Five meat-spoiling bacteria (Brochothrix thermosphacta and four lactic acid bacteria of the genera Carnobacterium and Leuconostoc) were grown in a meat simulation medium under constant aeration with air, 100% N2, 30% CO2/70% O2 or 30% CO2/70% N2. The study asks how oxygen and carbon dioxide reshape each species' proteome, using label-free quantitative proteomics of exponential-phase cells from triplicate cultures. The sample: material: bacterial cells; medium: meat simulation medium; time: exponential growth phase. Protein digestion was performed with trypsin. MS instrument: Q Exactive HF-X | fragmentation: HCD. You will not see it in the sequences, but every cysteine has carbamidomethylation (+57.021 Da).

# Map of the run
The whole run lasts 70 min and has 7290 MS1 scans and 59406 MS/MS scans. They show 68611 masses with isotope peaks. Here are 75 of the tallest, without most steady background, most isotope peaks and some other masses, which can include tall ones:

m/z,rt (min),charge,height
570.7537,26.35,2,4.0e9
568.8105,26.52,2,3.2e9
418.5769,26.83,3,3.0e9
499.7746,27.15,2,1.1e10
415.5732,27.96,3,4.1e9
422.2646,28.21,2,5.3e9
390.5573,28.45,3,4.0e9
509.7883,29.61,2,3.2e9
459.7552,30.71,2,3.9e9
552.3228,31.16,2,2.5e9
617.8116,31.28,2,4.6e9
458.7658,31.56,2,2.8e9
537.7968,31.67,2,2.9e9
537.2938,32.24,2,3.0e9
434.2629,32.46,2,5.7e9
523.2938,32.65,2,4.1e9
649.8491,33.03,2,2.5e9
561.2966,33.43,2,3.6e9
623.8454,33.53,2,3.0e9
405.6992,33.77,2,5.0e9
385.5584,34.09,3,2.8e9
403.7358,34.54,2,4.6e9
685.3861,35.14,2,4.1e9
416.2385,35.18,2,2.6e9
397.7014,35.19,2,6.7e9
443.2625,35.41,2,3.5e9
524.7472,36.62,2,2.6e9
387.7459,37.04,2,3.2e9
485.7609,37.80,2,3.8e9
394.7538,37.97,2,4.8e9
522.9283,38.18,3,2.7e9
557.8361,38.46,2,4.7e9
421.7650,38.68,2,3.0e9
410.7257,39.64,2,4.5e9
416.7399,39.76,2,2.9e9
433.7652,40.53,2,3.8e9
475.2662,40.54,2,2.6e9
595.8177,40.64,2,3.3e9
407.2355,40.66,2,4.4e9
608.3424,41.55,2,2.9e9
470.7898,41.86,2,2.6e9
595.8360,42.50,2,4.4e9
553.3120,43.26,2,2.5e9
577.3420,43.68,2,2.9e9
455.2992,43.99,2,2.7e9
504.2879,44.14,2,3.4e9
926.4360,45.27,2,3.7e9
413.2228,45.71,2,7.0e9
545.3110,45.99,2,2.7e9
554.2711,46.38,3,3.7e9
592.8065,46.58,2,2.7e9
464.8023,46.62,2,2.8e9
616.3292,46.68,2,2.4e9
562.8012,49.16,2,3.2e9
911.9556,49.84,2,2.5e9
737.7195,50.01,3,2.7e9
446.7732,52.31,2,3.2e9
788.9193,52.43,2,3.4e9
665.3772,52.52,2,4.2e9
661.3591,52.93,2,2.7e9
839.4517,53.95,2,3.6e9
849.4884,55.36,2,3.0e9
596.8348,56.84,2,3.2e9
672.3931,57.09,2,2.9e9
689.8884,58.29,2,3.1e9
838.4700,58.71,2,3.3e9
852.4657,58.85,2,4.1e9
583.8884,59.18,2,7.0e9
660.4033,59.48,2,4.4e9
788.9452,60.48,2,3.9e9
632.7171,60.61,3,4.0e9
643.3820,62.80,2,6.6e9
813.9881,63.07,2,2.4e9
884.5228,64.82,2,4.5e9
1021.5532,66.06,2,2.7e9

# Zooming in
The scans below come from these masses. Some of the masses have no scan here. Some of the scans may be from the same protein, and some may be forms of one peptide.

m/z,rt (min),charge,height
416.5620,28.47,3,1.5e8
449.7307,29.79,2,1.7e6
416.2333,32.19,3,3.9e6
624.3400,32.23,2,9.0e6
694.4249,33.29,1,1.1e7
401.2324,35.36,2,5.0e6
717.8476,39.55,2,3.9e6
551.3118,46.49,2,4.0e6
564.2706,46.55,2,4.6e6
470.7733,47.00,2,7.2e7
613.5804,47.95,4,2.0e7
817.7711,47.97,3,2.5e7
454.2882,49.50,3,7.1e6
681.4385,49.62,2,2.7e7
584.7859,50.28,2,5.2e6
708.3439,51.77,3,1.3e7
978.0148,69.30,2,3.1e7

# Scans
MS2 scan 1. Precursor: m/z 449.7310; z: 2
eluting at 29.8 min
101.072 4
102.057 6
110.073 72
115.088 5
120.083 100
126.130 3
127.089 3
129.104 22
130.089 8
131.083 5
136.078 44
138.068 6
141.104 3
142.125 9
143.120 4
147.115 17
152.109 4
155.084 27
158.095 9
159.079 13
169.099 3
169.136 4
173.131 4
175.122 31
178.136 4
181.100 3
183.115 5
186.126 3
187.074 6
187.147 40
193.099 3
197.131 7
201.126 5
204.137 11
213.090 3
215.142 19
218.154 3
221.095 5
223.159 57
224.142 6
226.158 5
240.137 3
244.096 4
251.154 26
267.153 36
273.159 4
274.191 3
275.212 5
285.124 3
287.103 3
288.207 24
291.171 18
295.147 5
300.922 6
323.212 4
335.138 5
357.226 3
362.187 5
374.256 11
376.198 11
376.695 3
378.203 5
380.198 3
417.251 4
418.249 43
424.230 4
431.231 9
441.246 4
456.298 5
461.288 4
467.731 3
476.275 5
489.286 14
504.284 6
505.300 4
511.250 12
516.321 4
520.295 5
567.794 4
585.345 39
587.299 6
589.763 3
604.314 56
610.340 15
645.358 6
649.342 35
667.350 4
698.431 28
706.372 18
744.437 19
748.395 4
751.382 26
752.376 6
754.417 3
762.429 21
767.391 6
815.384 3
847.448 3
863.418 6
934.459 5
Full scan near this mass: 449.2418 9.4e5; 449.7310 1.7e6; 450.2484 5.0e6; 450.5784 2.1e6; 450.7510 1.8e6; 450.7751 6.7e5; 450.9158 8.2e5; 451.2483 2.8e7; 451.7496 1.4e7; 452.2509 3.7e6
Ranked matches:
1. FFDDAKR - 0.98
From: Prephenate dehydrogenase (CNY62_09865, A0A1D2LAR4)
Peaks accounted for:
| m/z | ion |
|---|---|
| 120.083 | Imm-F |
| 158.095 | y1-NH3 |
| 175.122 | y1 |
| 267.153 | a2 |
| 295.147 | b2 |
| 357.226 | y3-NH3 |
| 374.256 | y3 |
| 376.198 | y6^2+ |
| 489.286 | y4 |
| 604.314 | y5 |
| 751.382 | y6 |

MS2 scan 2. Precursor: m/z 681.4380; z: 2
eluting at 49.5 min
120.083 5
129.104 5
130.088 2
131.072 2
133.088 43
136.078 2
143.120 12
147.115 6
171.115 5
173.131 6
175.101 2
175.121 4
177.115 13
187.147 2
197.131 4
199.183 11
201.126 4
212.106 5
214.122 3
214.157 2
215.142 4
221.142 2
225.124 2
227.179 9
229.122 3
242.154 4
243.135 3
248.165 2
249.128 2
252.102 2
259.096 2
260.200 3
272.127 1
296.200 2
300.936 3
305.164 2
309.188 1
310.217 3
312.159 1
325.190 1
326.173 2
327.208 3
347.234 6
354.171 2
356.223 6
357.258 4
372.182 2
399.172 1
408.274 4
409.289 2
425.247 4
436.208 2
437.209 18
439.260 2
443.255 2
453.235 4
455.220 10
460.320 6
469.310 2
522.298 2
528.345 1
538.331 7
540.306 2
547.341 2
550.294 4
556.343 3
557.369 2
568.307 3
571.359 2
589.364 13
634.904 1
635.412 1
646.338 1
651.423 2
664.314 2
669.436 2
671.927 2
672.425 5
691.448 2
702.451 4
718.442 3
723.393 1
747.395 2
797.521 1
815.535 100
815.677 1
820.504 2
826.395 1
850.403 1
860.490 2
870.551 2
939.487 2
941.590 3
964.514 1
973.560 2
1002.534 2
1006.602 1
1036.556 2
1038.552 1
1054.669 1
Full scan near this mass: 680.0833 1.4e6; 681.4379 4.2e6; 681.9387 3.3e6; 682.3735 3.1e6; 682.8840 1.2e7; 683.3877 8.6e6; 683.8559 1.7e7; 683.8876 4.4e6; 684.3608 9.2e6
Ranked matches: no confident match

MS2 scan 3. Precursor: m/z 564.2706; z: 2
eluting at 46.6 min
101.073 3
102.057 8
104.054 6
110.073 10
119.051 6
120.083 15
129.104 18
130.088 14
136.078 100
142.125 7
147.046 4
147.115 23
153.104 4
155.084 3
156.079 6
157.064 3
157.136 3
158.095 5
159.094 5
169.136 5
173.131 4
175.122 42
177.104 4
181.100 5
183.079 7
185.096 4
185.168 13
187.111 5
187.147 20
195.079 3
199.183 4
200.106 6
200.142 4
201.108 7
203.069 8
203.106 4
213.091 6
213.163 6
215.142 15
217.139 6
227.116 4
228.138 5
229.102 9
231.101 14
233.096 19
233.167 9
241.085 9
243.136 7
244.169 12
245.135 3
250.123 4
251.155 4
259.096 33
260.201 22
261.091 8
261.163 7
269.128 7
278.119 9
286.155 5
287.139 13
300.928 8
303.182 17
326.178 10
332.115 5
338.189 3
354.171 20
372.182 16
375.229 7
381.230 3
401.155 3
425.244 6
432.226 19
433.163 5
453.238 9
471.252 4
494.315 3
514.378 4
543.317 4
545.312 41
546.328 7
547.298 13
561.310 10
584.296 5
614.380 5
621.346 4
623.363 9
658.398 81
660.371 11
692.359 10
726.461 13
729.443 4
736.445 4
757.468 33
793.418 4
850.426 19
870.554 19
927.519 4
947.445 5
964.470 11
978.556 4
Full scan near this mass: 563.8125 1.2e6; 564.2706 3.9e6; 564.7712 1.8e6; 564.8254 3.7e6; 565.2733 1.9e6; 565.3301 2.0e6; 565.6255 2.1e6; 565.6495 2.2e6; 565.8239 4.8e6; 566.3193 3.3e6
Ranked matches: unassigned

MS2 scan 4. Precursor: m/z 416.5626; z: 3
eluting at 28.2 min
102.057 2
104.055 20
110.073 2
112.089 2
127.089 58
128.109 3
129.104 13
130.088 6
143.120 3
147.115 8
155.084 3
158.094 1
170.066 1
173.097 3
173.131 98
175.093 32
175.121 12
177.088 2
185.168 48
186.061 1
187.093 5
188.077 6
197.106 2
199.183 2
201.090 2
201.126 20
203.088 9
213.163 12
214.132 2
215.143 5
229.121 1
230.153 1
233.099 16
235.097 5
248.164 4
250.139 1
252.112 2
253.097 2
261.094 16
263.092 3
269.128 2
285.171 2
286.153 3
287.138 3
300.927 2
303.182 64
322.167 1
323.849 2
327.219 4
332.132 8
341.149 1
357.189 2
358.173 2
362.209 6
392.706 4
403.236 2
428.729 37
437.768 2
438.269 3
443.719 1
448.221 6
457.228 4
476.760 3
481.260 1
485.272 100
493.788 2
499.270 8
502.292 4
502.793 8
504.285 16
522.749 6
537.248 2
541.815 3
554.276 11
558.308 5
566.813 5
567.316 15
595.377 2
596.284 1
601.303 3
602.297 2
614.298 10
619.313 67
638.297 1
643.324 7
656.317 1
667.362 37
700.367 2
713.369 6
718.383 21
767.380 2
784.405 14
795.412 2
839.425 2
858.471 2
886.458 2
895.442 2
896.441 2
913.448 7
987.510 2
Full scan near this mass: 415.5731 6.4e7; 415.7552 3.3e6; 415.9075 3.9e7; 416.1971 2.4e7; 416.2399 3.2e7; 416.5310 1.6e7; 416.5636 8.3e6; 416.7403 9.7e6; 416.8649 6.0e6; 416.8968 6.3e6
Ranked matches: unassigned

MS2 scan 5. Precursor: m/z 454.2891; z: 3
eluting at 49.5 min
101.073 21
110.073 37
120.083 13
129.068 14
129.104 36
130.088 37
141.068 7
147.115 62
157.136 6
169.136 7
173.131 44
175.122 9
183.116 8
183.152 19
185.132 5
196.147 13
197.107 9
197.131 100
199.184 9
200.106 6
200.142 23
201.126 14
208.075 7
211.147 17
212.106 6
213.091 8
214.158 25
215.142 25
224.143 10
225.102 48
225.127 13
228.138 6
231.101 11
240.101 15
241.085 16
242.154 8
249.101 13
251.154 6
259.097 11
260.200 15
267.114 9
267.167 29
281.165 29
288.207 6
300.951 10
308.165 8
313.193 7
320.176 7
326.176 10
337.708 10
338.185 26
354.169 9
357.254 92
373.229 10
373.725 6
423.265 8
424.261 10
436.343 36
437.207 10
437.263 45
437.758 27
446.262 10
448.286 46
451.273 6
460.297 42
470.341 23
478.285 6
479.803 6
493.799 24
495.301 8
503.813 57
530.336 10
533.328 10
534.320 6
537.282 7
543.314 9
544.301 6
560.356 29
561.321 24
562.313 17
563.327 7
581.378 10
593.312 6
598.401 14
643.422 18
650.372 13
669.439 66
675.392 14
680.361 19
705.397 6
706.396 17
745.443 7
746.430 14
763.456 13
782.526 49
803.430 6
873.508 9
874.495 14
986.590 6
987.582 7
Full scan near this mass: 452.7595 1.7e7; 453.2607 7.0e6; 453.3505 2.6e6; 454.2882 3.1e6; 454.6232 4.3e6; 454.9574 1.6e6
Ranked matches:
1. QLISHLAQLPLK - 0.99
From: Prephenate dehydrogenase (CNY62_09865, A0A1D2LAR4)
Peaks accounted for:
| m/z | ion |
|---|---|
| 101.073 | a1 |
| 110.073 | Imm-H |
| 129.104 | y1-H2O |
| 130.088 | y1-NH3 |
| 147.115 | y1 |
| 157.136 | LA-CO internal |
| 173.131 | IS-CO internal |
| 183.116 | IS-H2O internal |
| 183.152 | LP-CO internal |
| 185.132 | LA internal |
| 197.107 | SH-CO internal |
| 200.106 | AQ internal |
| 201.126 | IS internal |
| 211.147 | LP internal |
| 214.158 | a2 |
| 224.143 | b2-H2O |
| 225.102 | SH internal |
| 225.127 | b2-NH3 |
| 242.154 | b2 |
| 251.154 | HL internal |
| 260.200 | y2 |
| 281.165 | b5-H2O^2+ |
| 313.193 | LAQ internal |
| 320.176 | ISH-H2O internal |
| 337.708 | b6-H2O^2+ |
| 338.185 | ISH internal |
| 357.254 | y3 |
| 373.229 | b7-H2O^2+ |
| 424.261 | b4-H2O |
| 446.262 | b8^2+ |
| 448.286 | precursor-H2O^3+ |
| 451.273 | LISH internal |
| 460.297 | y8^2+ |
| 470.341 | y4 |
| 493.799 | b9-H2O^2+ |
| 495.301 | y9-NH3^2+ |
| 503.813 | y9^2+ |
| 560.356 | y10^2+ |
| 561.321 | b5-H2O |
| 581.378 | y5-NH3 |
| 598.401 | y5 |
| 669.439 | y6 |
| 675.392 | b6-NH3 |
| 745.443 | b7-H2O |
| 746.430 | b7-NH3 |
| 763.456 | b7 |
| 782.526 | y7 |
| 873.508 | b8-H2O |
| 874.495 | b8-NH3 |
| 986.590 | b9-H2O |
| 987.582 | b9-NH3 |

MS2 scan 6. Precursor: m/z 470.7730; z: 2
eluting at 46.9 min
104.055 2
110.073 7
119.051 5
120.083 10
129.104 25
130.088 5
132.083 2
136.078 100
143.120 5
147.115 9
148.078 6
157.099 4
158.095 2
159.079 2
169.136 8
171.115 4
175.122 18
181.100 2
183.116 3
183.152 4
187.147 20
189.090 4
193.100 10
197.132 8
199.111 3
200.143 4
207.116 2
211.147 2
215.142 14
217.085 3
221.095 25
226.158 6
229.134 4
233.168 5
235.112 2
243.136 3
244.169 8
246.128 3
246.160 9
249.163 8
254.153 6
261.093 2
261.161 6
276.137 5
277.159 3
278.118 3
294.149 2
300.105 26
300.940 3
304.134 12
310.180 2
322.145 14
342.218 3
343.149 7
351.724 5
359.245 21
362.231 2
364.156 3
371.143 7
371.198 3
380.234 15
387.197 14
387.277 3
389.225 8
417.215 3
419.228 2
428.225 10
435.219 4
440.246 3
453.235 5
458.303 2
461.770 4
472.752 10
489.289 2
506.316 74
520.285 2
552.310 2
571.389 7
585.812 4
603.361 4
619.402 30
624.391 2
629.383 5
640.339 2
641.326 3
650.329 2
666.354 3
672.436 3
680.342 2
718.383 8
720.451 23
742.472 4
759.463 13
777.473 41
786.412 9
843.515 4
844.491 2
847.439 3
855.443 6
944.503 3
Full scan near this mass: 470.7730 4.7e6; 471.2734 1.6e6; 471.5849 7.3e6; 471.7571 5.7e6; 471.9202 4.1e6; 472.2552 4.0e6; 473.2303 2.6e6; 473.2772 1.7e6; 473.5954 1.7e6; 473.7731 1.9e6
Ranked matches:
1. YGTLFIAR - 0.99
From: acylphosphatase (acyP, A0A1D2LZE8)
Peaks accounted for:
| m/z | ion |
|---|---|
| 120.083 | Imm-F |
| 136.078 | Imm-Y |
| 158.095 | y1-NH3 |
| 159.079 | GT internal |
| 175.122 | y1 |
| 187.147 | TL-CO internal |
| 193.100 | a2 |
| 197.132 | TL-H2O internal |
| 215.142 | TL internal |
| 221.095 | b2 |
| 229.134 | y2-NH3 |
| 233.168 | LF-CO internal |
| 246.160 | y2 |
| 261.161 | LF internal |
| 294.149 | a3 |
| 304.134 | b3-H2O |
| 322.145 | b3 |
| 342.218 | y3-NH3 |
| 351.724 | y6-H2O^2+ |
| 359.245 | y3 |
| 380.234 | y7-H2O^2+ |
| 417.215 | b4-H2O |
| 461.770 | precursor-H2O^2+ |
| 489.289 | y4-NH3 |
| 506.316 | y4 |
| 619.402 | y5 |
| 720.451 | y6 |
| 759.463 | y7-H2O |
| 777.473 | y7 |

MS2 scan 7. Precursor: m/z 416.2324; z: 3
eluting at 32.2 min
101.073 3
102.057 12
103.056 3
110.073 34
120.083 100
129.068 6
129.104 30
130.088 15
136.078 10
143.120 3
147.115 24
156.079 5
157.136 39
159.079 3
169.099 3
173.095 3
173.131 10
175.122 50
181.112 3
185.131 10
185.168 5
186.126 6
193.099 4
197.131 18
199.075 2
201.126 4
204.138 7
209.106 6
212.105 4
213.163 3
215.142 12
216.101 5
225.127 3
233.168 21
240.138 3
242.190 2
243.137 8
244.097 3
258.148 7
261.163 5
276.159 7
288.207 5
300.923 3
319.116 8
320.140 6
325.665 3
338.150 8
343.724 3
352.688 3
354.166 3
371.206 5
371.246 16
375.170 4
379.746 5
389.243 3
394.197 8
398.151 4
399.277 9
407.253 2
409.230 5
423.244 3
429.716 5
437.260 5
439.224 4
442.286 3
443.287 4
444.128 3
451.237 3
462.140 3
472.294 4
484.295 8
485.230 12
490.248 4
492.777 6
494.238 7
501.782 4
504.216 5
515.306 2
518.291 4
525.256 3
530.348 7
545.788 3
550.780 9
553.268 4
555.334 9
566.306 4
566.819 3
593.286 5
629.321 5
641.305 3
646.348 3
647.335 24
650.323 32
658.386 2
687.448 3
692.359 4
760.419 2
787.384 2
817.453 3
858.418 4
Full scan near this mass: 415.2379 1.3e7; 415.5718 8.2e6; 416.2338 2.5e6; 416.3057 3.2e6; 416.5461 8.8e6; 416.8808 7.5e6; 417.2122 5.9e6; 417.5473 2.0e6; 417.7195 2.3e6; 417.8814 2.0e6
Ranked matches:
1. RVDIAVEETSK - 0.90
From: BMP family ABC transporter substrate-binding protein (nupN, A0A1D2KQK5)
Peaks accounted for:
| m/z | ion |
|---|---|
| 102.057 | Imm-E |
| 120.083 | b2-NH3^2+ |
| 129.104 | y1-H2O |
| 130.088 | y1-NH3 |
| 147.115 | y1 |
| 371.206 | b3 |
| 484.295 | b4 |
| 545.788 | y10^2+ |
| 555.334 | b5 |
| 593.286 | y5 |
| 692.359 | y6 |
Looks chimeric with: FLEAHPNYEK (3+, m/z 416.55): b2 261.163, y2 276.159, y3 439.224, y4 553.268, y5 650.323, y6 787.384, y7 858.418

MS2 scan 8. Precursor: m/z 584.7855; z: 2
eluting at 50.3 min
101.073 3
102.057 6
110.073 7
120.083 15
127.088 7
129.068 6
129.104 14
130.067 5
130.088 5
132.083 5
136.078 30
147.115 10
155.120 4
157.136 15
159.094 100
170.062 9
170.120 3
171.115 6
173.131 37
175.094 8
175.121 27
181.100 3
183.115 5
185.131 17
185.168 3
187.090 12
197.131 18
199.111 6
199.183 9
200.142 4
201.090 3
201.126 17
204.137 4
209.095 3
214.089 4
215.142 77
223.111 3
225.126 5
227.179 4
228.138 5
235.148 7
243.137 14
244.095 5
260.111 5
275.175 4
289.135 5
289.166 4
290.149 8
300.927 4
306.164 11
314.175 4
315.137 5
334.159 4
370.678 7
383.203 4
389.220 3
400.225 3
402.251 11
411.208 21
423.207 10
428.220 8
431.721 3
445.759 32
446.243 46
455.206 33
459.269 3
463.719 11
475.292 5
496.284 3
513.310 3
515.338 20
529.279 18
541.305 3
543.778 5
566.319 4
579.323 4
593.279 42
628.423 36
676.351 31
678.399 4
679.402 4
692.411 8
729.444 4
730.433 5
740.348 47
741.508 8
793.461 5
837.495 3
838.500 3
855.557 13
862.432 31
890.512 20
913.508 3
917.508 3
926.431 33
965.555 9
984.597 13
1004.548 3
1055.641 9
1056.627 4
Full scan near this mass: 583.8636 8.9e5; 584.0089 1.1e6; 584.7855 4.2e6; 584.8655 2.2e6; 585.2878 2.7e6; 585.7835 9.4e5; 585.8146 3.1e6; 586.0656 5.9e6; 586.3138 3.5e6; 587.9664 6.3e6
Ranked matches:
1. EIWFM(+15.99)GVDR - 0.99
From: BMP family ABC transporter substrate-binding protein (nupN, A0A1D2KQK5)
Peaks accounted for:
| m/z | ion |
|---|---|
| 102.057 | a1 |
| 120.083 | Imm-F |
| 159.094 | Imm-W |
| 175.121 | y1 |
| 215.142 | a2 |
| 225.126 | b2-H2O |
| 243.137 | b2 |
| 290.149 | y2 |
| 306.164 | WF-CO internal |
| 334.159 | WF internal |
| 370.678 | y6^2+ |
| 389.220 | y3 |
| 411.208 | b3-H2O |
| 431.721 | y7-CH4SO^2+ |
| 446.243 | y4 |
| 455.206 | y7-NH3^2+ |
| 463.719 | y7^2+ |
| 529.279 | y5-CH4SO |
| 593.279 | y5 |
| 676.351 | y6-CH4SO |
| 740.348 | y6 |
| 862.432 | y7-CH4SO |
| 926.431 | y7 |

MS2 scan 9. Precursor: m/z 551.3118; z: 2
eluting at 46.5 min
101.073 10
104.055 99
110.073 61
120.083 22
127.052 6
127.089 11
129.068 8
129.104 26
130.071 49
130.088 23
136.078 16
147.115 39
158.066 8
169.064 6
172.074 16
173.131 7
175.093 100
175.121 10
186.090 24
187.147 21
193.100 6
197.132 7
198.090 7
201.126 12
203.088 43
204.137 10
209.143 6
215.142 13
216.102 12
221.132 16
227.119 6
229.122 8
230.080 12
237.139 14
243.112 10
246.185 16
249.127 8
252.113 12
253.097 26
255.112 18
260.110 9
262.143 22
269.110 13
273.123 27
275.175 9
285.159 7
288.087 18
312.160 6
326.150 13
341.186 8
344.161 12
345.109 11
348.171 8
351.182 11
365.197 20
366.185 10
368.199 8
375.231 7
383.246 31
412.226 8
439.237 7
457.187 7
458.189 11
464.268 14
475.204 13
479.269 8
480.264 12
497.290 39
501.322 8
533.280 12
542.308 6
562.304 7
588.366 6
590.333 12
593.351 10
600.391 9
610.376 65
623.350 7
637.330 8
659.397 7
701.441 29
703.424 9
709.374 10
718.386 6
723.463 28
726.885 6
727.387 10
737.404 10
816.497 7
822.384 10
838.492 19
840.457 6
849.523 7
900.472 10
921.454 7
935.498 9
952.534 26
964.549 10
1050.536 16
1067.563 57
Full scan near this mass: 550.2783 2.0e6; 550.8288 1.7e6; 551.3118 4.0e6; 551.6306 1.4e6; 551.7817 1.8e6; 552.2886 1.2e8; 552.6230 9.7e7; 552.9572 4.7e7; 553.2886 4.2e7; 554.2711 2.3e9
Ranked matches:
1. HDIITFIDK - 0.90
From: acylphosphatase (acyP, A0A1D2LZE8)
Peaks accounted for:
| m/z | ion |
|---|---|
| 110.073 | Imm-H |
| 120.083 | Imm-F |
| 129.104 | y1-H2O |
| 130.088 | y1-NH3 |
| 147.115 | y1 |
| 253.097 | b2 |
| 262.143 | y2 |
| 348.171 | b3-H2O |
| 366.185 | b3 |
| 375.231 | y3 |
| 479.269 | b4 |
| 542.308 | precursor-H2O^2+ |
| 562.304 | b5-H2O |
| 623.350 | y5 |
| 709.374 | b6-H2O |
| 727.387 | b6 |
| 849.523 | y7 |
| 964.549 | y8 |
Looks chimeric with: MAGNTLDNDILNHVK (3+, m/z 552.29): b2 203.088, y2 246.185, b3 260.110, y3 383.246, b5 475.204, y4 497.290, y5 610.376, y6 723.463, y7 838.492, y8 952.534, y9 1067.563

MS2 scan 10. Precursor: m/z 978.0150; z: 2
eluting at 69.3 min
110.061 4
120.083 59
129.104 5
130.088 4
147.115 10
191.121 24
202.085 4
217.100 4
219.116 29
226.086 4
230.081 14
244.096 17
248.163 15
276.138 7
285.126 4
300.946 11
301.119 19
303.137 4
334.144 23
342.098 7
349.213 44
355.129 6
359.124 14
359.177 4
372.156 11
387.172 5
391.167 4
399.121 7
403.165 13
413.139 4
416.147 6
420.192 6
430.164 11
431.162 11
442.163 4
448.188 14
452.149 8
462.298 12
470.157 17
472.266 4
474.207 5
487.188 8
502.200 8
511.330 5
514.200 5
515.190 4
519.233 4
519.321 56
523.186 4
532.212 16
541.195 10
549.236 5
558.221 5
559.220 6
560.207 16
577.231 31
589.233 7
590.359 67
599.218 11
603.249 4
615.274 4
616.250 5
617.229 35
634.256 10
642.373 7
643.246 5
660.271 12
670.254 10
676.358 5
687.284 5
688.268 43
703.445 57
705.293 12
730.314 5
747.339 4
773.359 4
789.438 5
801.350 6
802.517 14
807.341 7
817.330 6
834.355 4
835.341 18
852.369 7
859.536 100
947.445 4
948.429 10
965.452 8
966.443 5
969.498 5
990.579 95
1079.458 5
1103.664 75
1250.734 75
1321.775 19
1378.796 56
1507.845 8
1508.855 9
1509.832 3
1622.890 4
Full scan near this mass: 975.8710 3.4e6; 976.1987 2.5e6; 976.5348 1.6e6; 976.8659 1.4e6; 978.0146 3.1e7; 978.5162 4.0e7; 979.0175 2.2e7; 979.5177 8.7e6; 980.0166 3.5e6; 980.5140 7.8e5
Ranked matches:
1. FADNEGAFLMGVIAGLTTK - 0.99
From: BMP family ABC transporter substrate-binding protein (nupN, A0A1D2KQK5)
Peaks accounted for:
| m/z | ion |
|---|---|
| 120.083 | Imm-F |
| 129.104 | y1-H2O |
| 130.088 | y1-NH3 |
| 147.115 | y1 |
| 191.121 | a2 |
| 202.085 | DN-CO internal |
| 219.116 | b2 |
| 226.086 | NE-H2O internal |
| 230.081 | DN internal |
| 244.096 | NE internal |
| 248.163 | y2 |
| 276.138 | GAF internal |
| 301.119 | ADN internal |
| 334.144 | b3 |
| 349.213 | y3 |
| 359.124 | DNE internal |
| 372.156 | NEGA internal |
| 416.147 | DNEG internal |
| 420.192 | a4 |
| 430.164 | ADNE internal |
| 431.162 | b4-NH3 |
| 448.188 | b4 |
| 462.298 | y4 |
| 519.321 | y5 |
| 549.236 | a5 |
| 559.220 | b5-H2O |
| 560.207 | b5-NH3 |
| 577.231 | b5 |
| 590.359 | y6 |
| 616.250 | b6-H2O |
| 617.229 | b6-NH3 |
| 634.256 | b6 |
| 687.284 | b7-H2O |
| 688.268 | b7-NH3 |
| 703.445 | y7 |
| 705.293 | b7 |
| 802.517 | y8 |
| 834.355 | b8-H2O |
| 835.341 | b8-NH3 |
| 852.369 | b8 |
| 859.536 | y9 |
| 947.445 | b9-H2O |
| 948.429 | b9-NH3 |
| 965.452 | b9 |
| 969.498 | precursor-NH3^2+ |
| 990.579 | y10 |
| 1079.458 | b10-NH3 |
| 1103.664 | y11 |
| 1250.734 | y12 |
| 1321.775 | y13 |
| 1378.796 | y14 |
| 1507.845 | y15 |
| 1508.855 | y15 isotope |

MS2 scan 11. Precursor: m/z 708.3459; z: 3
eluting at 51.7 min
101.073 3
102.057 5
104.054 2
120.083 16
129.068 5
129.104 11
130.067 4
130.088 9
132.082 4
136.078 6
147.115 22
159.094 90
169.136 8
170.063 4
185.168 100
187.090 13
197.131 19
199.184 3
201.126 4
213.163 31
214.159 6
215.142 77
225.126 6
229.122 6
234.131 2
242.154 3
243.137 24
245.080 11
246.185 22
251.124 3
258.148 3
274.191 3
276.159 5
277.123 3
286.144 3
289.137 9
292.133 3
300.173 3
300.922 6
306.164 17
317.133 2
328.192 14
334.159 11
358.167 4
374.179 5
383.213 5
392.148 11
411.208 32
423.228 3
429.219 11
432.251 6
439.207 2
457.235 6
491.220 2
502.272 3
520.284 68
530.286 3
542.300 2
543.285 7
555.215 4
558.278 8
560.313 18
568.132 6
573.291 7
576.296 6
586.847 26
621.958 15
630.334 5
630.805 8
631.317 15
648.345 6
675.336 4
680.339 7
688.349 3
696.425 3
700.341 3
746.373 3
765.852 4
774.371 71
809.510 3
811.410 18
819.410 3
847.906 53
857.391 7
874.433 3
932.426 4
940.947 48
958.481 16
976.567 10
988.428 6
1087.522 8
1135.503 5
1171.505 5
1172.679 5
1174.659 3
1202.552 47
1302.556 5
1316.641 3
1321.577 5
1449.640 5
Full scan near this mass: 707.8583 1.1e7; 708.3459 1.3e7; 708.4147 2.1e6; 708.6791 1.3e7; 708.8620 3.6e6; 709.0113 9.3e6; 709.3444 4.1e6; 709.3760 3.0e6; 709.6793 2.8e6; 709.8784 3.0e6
Relative to scan 8, this peptide measures about 954.46 Da heavier. Recurring here: scan 8's b2. Moved by the same mass, divided by the ion's charge: scan 8's y6^2+ to 847.906 (y15^2+ here), y7^2+ to 940.947 (y16^2+ here).
Ranked matches:
1. EIWFMGVDRDQADQGEVK - 0.99
From: BMP family ABC transporter substrate-binding protein (nupN, A0A1D2KQK5)
Peaks accounted for:
| m/z | ion |
|---|---|
| 101.073 | Imm-Q |
| 102.057 | a1 |
| 104.054 | Imm-M |
| 120.083 | Imm-F |
| 129.104 | y1-H2O |
| 130.088 | y1-NH3 |
| 147.115 | y1 |
| 159.094 | Imm-W |
| 201.126 | EV-CO internal |
| 215.142 | a2 |
| 225.126 | b2-H2O |
| 229.122 | EV internal |
| 243.137 | b2 |
| 246.185 | y2 |
| 286.144 | GEV internal |
| 300.173 | IW internal |
| 306.164 | WF-CO internal |
| 334.159 | WF internal |
| 411.208 | b3-H2O |
| 429.219 | b3 |
| 432.251 | y4 |
| 542.300 | y5-H2O |
| 543.285 | y5-NH3 |
| 558.278 | b4-H2O |
| 560.313 | y5 |
| 573.291 | y10^2+ |
| 576.296 | b4 |
| 630.805 | y11^2+ |
| 675.336 | y6 |
| 680.339 | y12^2+ |
| 700.341 | y13-NH3^2+ |
| 746.373 | y7 |
| 765.852 | y14-NH3^2+ |
| 774.371 | y14^2+ |
| 847.906 | y15^2+ |
| 874.433 | y8 |
| 932.426 | y16-NH3^2+ |
| 940.947 | y16^2+ |
Looks chimeric with: VIDEFYQPFEK (2+, m/z 707.86): b2 213.163, y2 276.159, b3 328.192, y3 423.228, b4 457.235, y4 520.284, y5 648.345, y6 811.410, y7 958.481, y8 1087.522, y9 1202.552

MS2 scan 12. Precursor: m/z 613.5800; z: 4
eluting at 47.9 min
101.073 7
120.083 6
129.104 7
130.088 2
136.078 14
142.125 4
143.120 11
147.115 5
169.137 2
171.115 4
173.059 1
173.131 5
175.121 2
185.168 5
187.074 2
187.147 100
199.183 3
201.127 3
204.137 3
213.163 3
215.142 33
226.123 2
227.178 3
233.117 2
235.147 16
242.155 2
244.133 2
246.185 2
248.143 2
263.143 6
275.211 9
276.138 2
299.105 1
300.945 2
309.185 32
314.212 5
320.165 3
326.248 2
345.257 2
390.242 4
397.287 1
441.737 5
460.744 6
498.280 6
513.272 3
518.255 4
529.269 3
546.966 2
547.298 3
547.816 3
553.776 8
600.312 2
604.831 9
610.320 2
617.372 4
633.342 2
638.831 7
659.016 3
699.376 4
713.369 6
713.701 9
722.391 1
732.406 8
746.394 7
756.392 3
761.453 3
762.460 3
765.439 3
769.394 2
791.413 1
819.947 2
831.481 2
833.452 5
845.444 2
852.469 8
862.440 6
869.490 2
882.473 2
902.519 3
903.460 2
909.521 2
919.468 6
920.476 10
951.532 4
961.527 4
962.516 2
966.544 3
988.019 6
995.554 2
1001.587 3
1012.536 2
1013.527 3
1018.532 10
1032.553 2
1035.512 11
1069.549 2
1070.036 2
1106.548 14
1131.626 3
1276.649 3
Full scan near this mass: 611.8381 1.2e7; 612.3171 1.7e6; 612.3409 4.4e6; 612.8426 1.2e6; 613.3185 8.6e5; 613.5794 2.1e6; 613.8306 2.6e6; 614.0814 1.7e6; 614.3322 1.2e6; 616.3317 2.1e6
Ranked matches:
1. TIVYGLDKDAVGIADSTDNIDKK - 0.99
From: BMP family ABC transporter substrate-binding protein (nupN, A0A1D2KQK5)
Peaks accounted for:
| m/z | ion |
|---|---|
| 129.104 | y1-H2O |
| 130.088 | y1-NH3 |
| 136.078 | Imm-Y |
| 143.120 | GL-CO internal |
| 147.115 | y1 |
| 171.115 | GL internal |
| 185.168 | IV-CO internal |
| 187.074 | DA internal |
| 187.147 | a2 |
| 213.163 | IV internal |
| 215.142 | b2 |
| 235.147 | VY-CO internal |
| 242.155 | GIA internal |
| 244.133 | DK internal |
| 263.143 | VY internal |
| 275.211 | y2 |
| 309.185 | y5^2+ |
| 314.212 | b3 |
| 320.165 | VYG internal |
| 390.242 | y3 |
| 460.744 | y8^2+ |
| 518.255 | y9^2+ |
| 553.776 | y10^2+ |
| 610.320 | y11^2+ |
| 617.372 | y5 |
| 638.831 | y12^2+ |
| 659.016 | y19^3+ |
| 713.369 | y20^3+ |
| 713.701 | y20^3+ isotope |
| 732.406 | y6 |
| 746.394 | y21^3+ |
| 833.452 | y7 |
| 845.444 | y16^2+ |
| 903.460 | y8-NH3 |
| 920.476 | y8 |
| 988.019 | y19^2+ |
| 1035.512 | y9 |
| 1069.549 | y20^2+ |
| 1106.548 | y10 |
| 1276.649 | y12 |

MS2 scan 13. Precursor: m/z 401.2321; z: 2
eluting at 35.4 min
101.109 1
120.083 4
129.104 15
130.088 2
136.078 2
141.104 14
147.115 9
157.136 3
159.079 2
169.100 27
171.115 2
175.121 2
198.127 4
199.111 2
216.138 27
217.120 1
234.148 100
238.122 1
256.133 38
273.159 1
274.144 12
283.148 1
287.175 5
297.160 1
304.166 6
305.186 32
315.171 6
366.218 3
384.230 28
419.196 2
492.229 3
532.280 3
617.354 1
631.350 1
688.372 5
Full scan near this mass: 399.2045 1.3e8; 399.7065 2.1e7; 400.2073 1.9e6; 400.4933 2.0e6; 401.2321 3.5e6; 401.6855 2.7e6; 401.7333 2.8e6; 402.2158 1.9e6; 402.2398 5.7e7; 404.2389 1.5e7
Ranked matches:
1. LGVIDER - 0.90
From: Prephenate dehydrogenase (CNY62_09865, A0A1D2LAR4)
Peaks accounted for:
| m/z | ion |
|---|---|
| 171.115 | b2 |
| 175.121 | y1 |
| 304.166 | y2 |
| 419.196 | y3 |
| 532.280 | y4 |
| 631.350 | y5 |
| 688.372 | y6 |

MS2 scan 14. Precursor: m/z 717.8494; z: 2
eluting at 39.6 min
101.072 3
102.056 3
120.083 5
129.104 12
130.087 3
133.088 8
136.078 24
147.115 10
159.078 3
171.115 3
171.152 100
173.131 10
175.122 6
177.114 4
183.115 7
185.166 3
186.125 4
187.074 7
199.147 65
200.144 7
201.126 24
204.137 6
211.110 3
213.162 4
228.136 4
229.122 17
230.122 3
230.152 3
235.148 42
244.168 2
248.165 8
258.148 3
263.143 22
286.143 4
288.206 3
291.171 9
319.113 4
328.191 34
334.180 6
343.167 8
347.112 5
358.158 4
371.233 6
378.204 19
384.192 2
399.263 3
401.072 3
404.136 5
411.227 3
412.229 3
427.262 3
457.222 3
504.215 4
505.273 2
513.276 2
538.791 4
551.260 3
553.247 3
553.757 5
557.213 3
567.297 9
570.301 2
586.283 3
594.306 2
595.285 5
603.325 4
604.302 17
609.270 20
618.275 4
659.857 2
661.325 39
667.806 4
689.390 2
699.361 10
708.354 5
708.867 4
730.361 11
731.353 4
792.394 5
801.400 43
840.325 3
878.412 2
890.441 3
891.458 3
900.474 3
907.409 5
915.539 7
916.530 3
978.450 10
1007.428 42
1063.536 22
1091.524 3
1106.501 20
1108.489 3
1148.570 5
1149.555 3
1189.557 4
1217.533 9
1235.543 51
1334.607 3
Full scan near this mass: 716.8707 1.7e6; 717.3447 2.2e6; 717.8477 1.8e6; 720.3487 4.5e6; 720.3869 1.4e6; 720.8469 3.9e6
Ranked matches:
1. DAVGIADSTDNIDK selected as M+1 - 0.80
From: BMP family ABC transporter substrate-binding protein (nupN, A0A1D2KQK5), if the peptide is right
Peaks accounted for:
| m/z | ion |
|---|---|
| 129.104 | y1-H2O |
| 130.087 | y1-NH3 |
| 147.115 | y1 |
| 159.078 | a2 |
| 187.074 | b2 |
| 258.148 | a3 |
| 286.143 | b3 |
| 343.167 | b4 |
| 586.283 | y5-H2O |
| 604.302 | y5 |
| 708.354 | precursor-H2O^2+ |
| 792.394 | y7 |
| 907.409 | y8 |
| 978.450 | y9 |
| 1091.524 | y10 |
| 1148.570 | y11 |

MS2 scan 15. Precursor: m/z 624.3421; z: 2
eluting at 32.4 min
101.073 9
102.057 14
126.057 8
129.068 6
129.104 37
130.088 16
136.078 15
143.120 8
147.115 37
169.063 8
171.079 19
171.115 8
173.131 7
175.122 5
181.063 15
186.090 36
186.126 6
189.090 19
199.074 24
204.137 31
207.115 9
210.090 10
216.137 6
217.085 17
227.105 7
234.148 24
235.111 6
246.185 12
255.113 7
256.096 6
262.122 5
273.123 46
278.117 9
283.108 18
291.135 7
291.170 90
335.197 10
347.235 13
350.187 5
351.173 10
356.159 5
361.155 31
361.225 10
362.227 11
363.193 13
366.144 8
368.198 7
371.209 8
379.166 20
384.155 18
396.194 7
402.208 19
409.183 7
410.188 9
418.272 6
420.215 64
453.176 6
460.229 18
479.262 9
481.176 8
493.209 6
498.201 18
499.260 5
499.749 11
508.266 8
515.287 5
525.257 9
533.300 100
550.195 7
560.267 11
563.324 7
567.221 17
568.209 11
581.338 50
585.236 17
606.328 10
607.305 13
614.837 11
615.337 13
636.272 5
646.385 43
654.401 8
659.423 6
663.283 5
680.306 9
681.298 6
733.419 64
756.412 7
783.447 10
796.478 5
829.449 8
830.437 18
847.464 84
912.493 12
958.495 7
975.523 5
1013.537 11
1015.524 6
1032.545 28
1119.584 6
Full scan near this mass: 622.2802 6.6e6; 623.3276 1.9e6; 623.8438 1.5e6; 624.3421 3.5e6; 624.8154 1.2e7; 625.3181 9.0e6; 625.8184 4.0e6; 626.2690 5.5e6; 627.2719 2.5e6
Ranked matches:
1. RVDIAVEETSK selected as M+1 - 0.75
From: BMP family ABC transporter substrate-binding protein (nupN, A0A1D2KQK5), if the peptide is right
Peaks accounted for:
| m/z | ion |
|---|---|
| 102.057 | Imm-E |
| 129.104 | y1-H2O |
| 130.088 | y1-NH3 |
| 147.115 | y1 |
| 216.137 | y2-H2O |
| 234.148 | y2 |
| 335.197 | y3 |
| 371.209 | b3 |
| 614.837 | precursor-H2O^2+ |
| 615.337 | precursor-NH3^2+ |
| 654.401 | b6 |
| 783.447 | b7 |
| 912.493 | b8 |
| 1013.537 | b9 |

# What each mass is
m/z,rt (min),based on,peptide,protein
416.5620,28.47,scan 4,unknown,-
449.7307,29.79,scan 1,FFDDAKR,Prephenate dehydrogenase (A0A1D2LAR4)
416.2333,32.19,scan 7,RVDIAVEETSK,nupN
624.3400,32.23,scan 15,RVDIAVEETSK selected as M+1 (uncertain),"nupN, if the peptide is right"
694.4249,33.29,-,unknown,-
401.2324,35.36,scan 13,LGVIDER,Prephenate dehydrogenase (A0A1D2LAR4)
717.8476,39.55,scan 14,DAVGIADSTDNIDK selected as M+1 (uncertain),"nupN, if the peptide is right"
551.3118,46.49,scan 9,HDIITFIDK,acyP
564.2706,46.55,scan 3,unknown,-
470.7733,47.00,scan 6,YGTLFIAR,acyP
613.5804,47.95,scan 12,TIVYGLDKDAVGIADSTDNIDKK,nupN
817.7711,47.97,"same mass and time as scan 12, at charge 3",TIVYGLDKDAVGIADSTDNIDKK,nupN
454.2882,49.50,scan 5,QLISHLAQLPLK,Prephenate dehydrogenase (A0A1D2LAR4)
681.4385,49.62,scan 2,unknown,-
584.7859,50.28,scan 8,EIWFM(+15.99)GVDR,nupN
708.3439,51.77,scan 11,EIWFMGVDRDQADQGEVK,nupN
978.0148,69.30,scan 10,FADNEGAFLMGVIAGLTTK,nupN

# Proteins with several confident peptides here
- Scans 1, 5 and 13: 3 peptides of Prephenate dehydrogenase (CNY62_09865, A0A1D2LAR4). These scans cover residues 46-52, 77-88 and 273-279 of its 368 residues.
- Scans 6 and 9: 2 peptides of acylphosphatase (acyP, A0A1D2LZE8). These scans cover residues 22-29 and 54-62 of its 94 residues.
- Scans 7, 8, 10, 11 and 12: 5 peptides of BMP family ABC transporter substrate-binding protein (nupN, A0A1D2KQK5). These scans cover residues 146-164, 254-271, 287-297 and 309-331 of its 354 residues. Scans 14 and 15 may belong here too.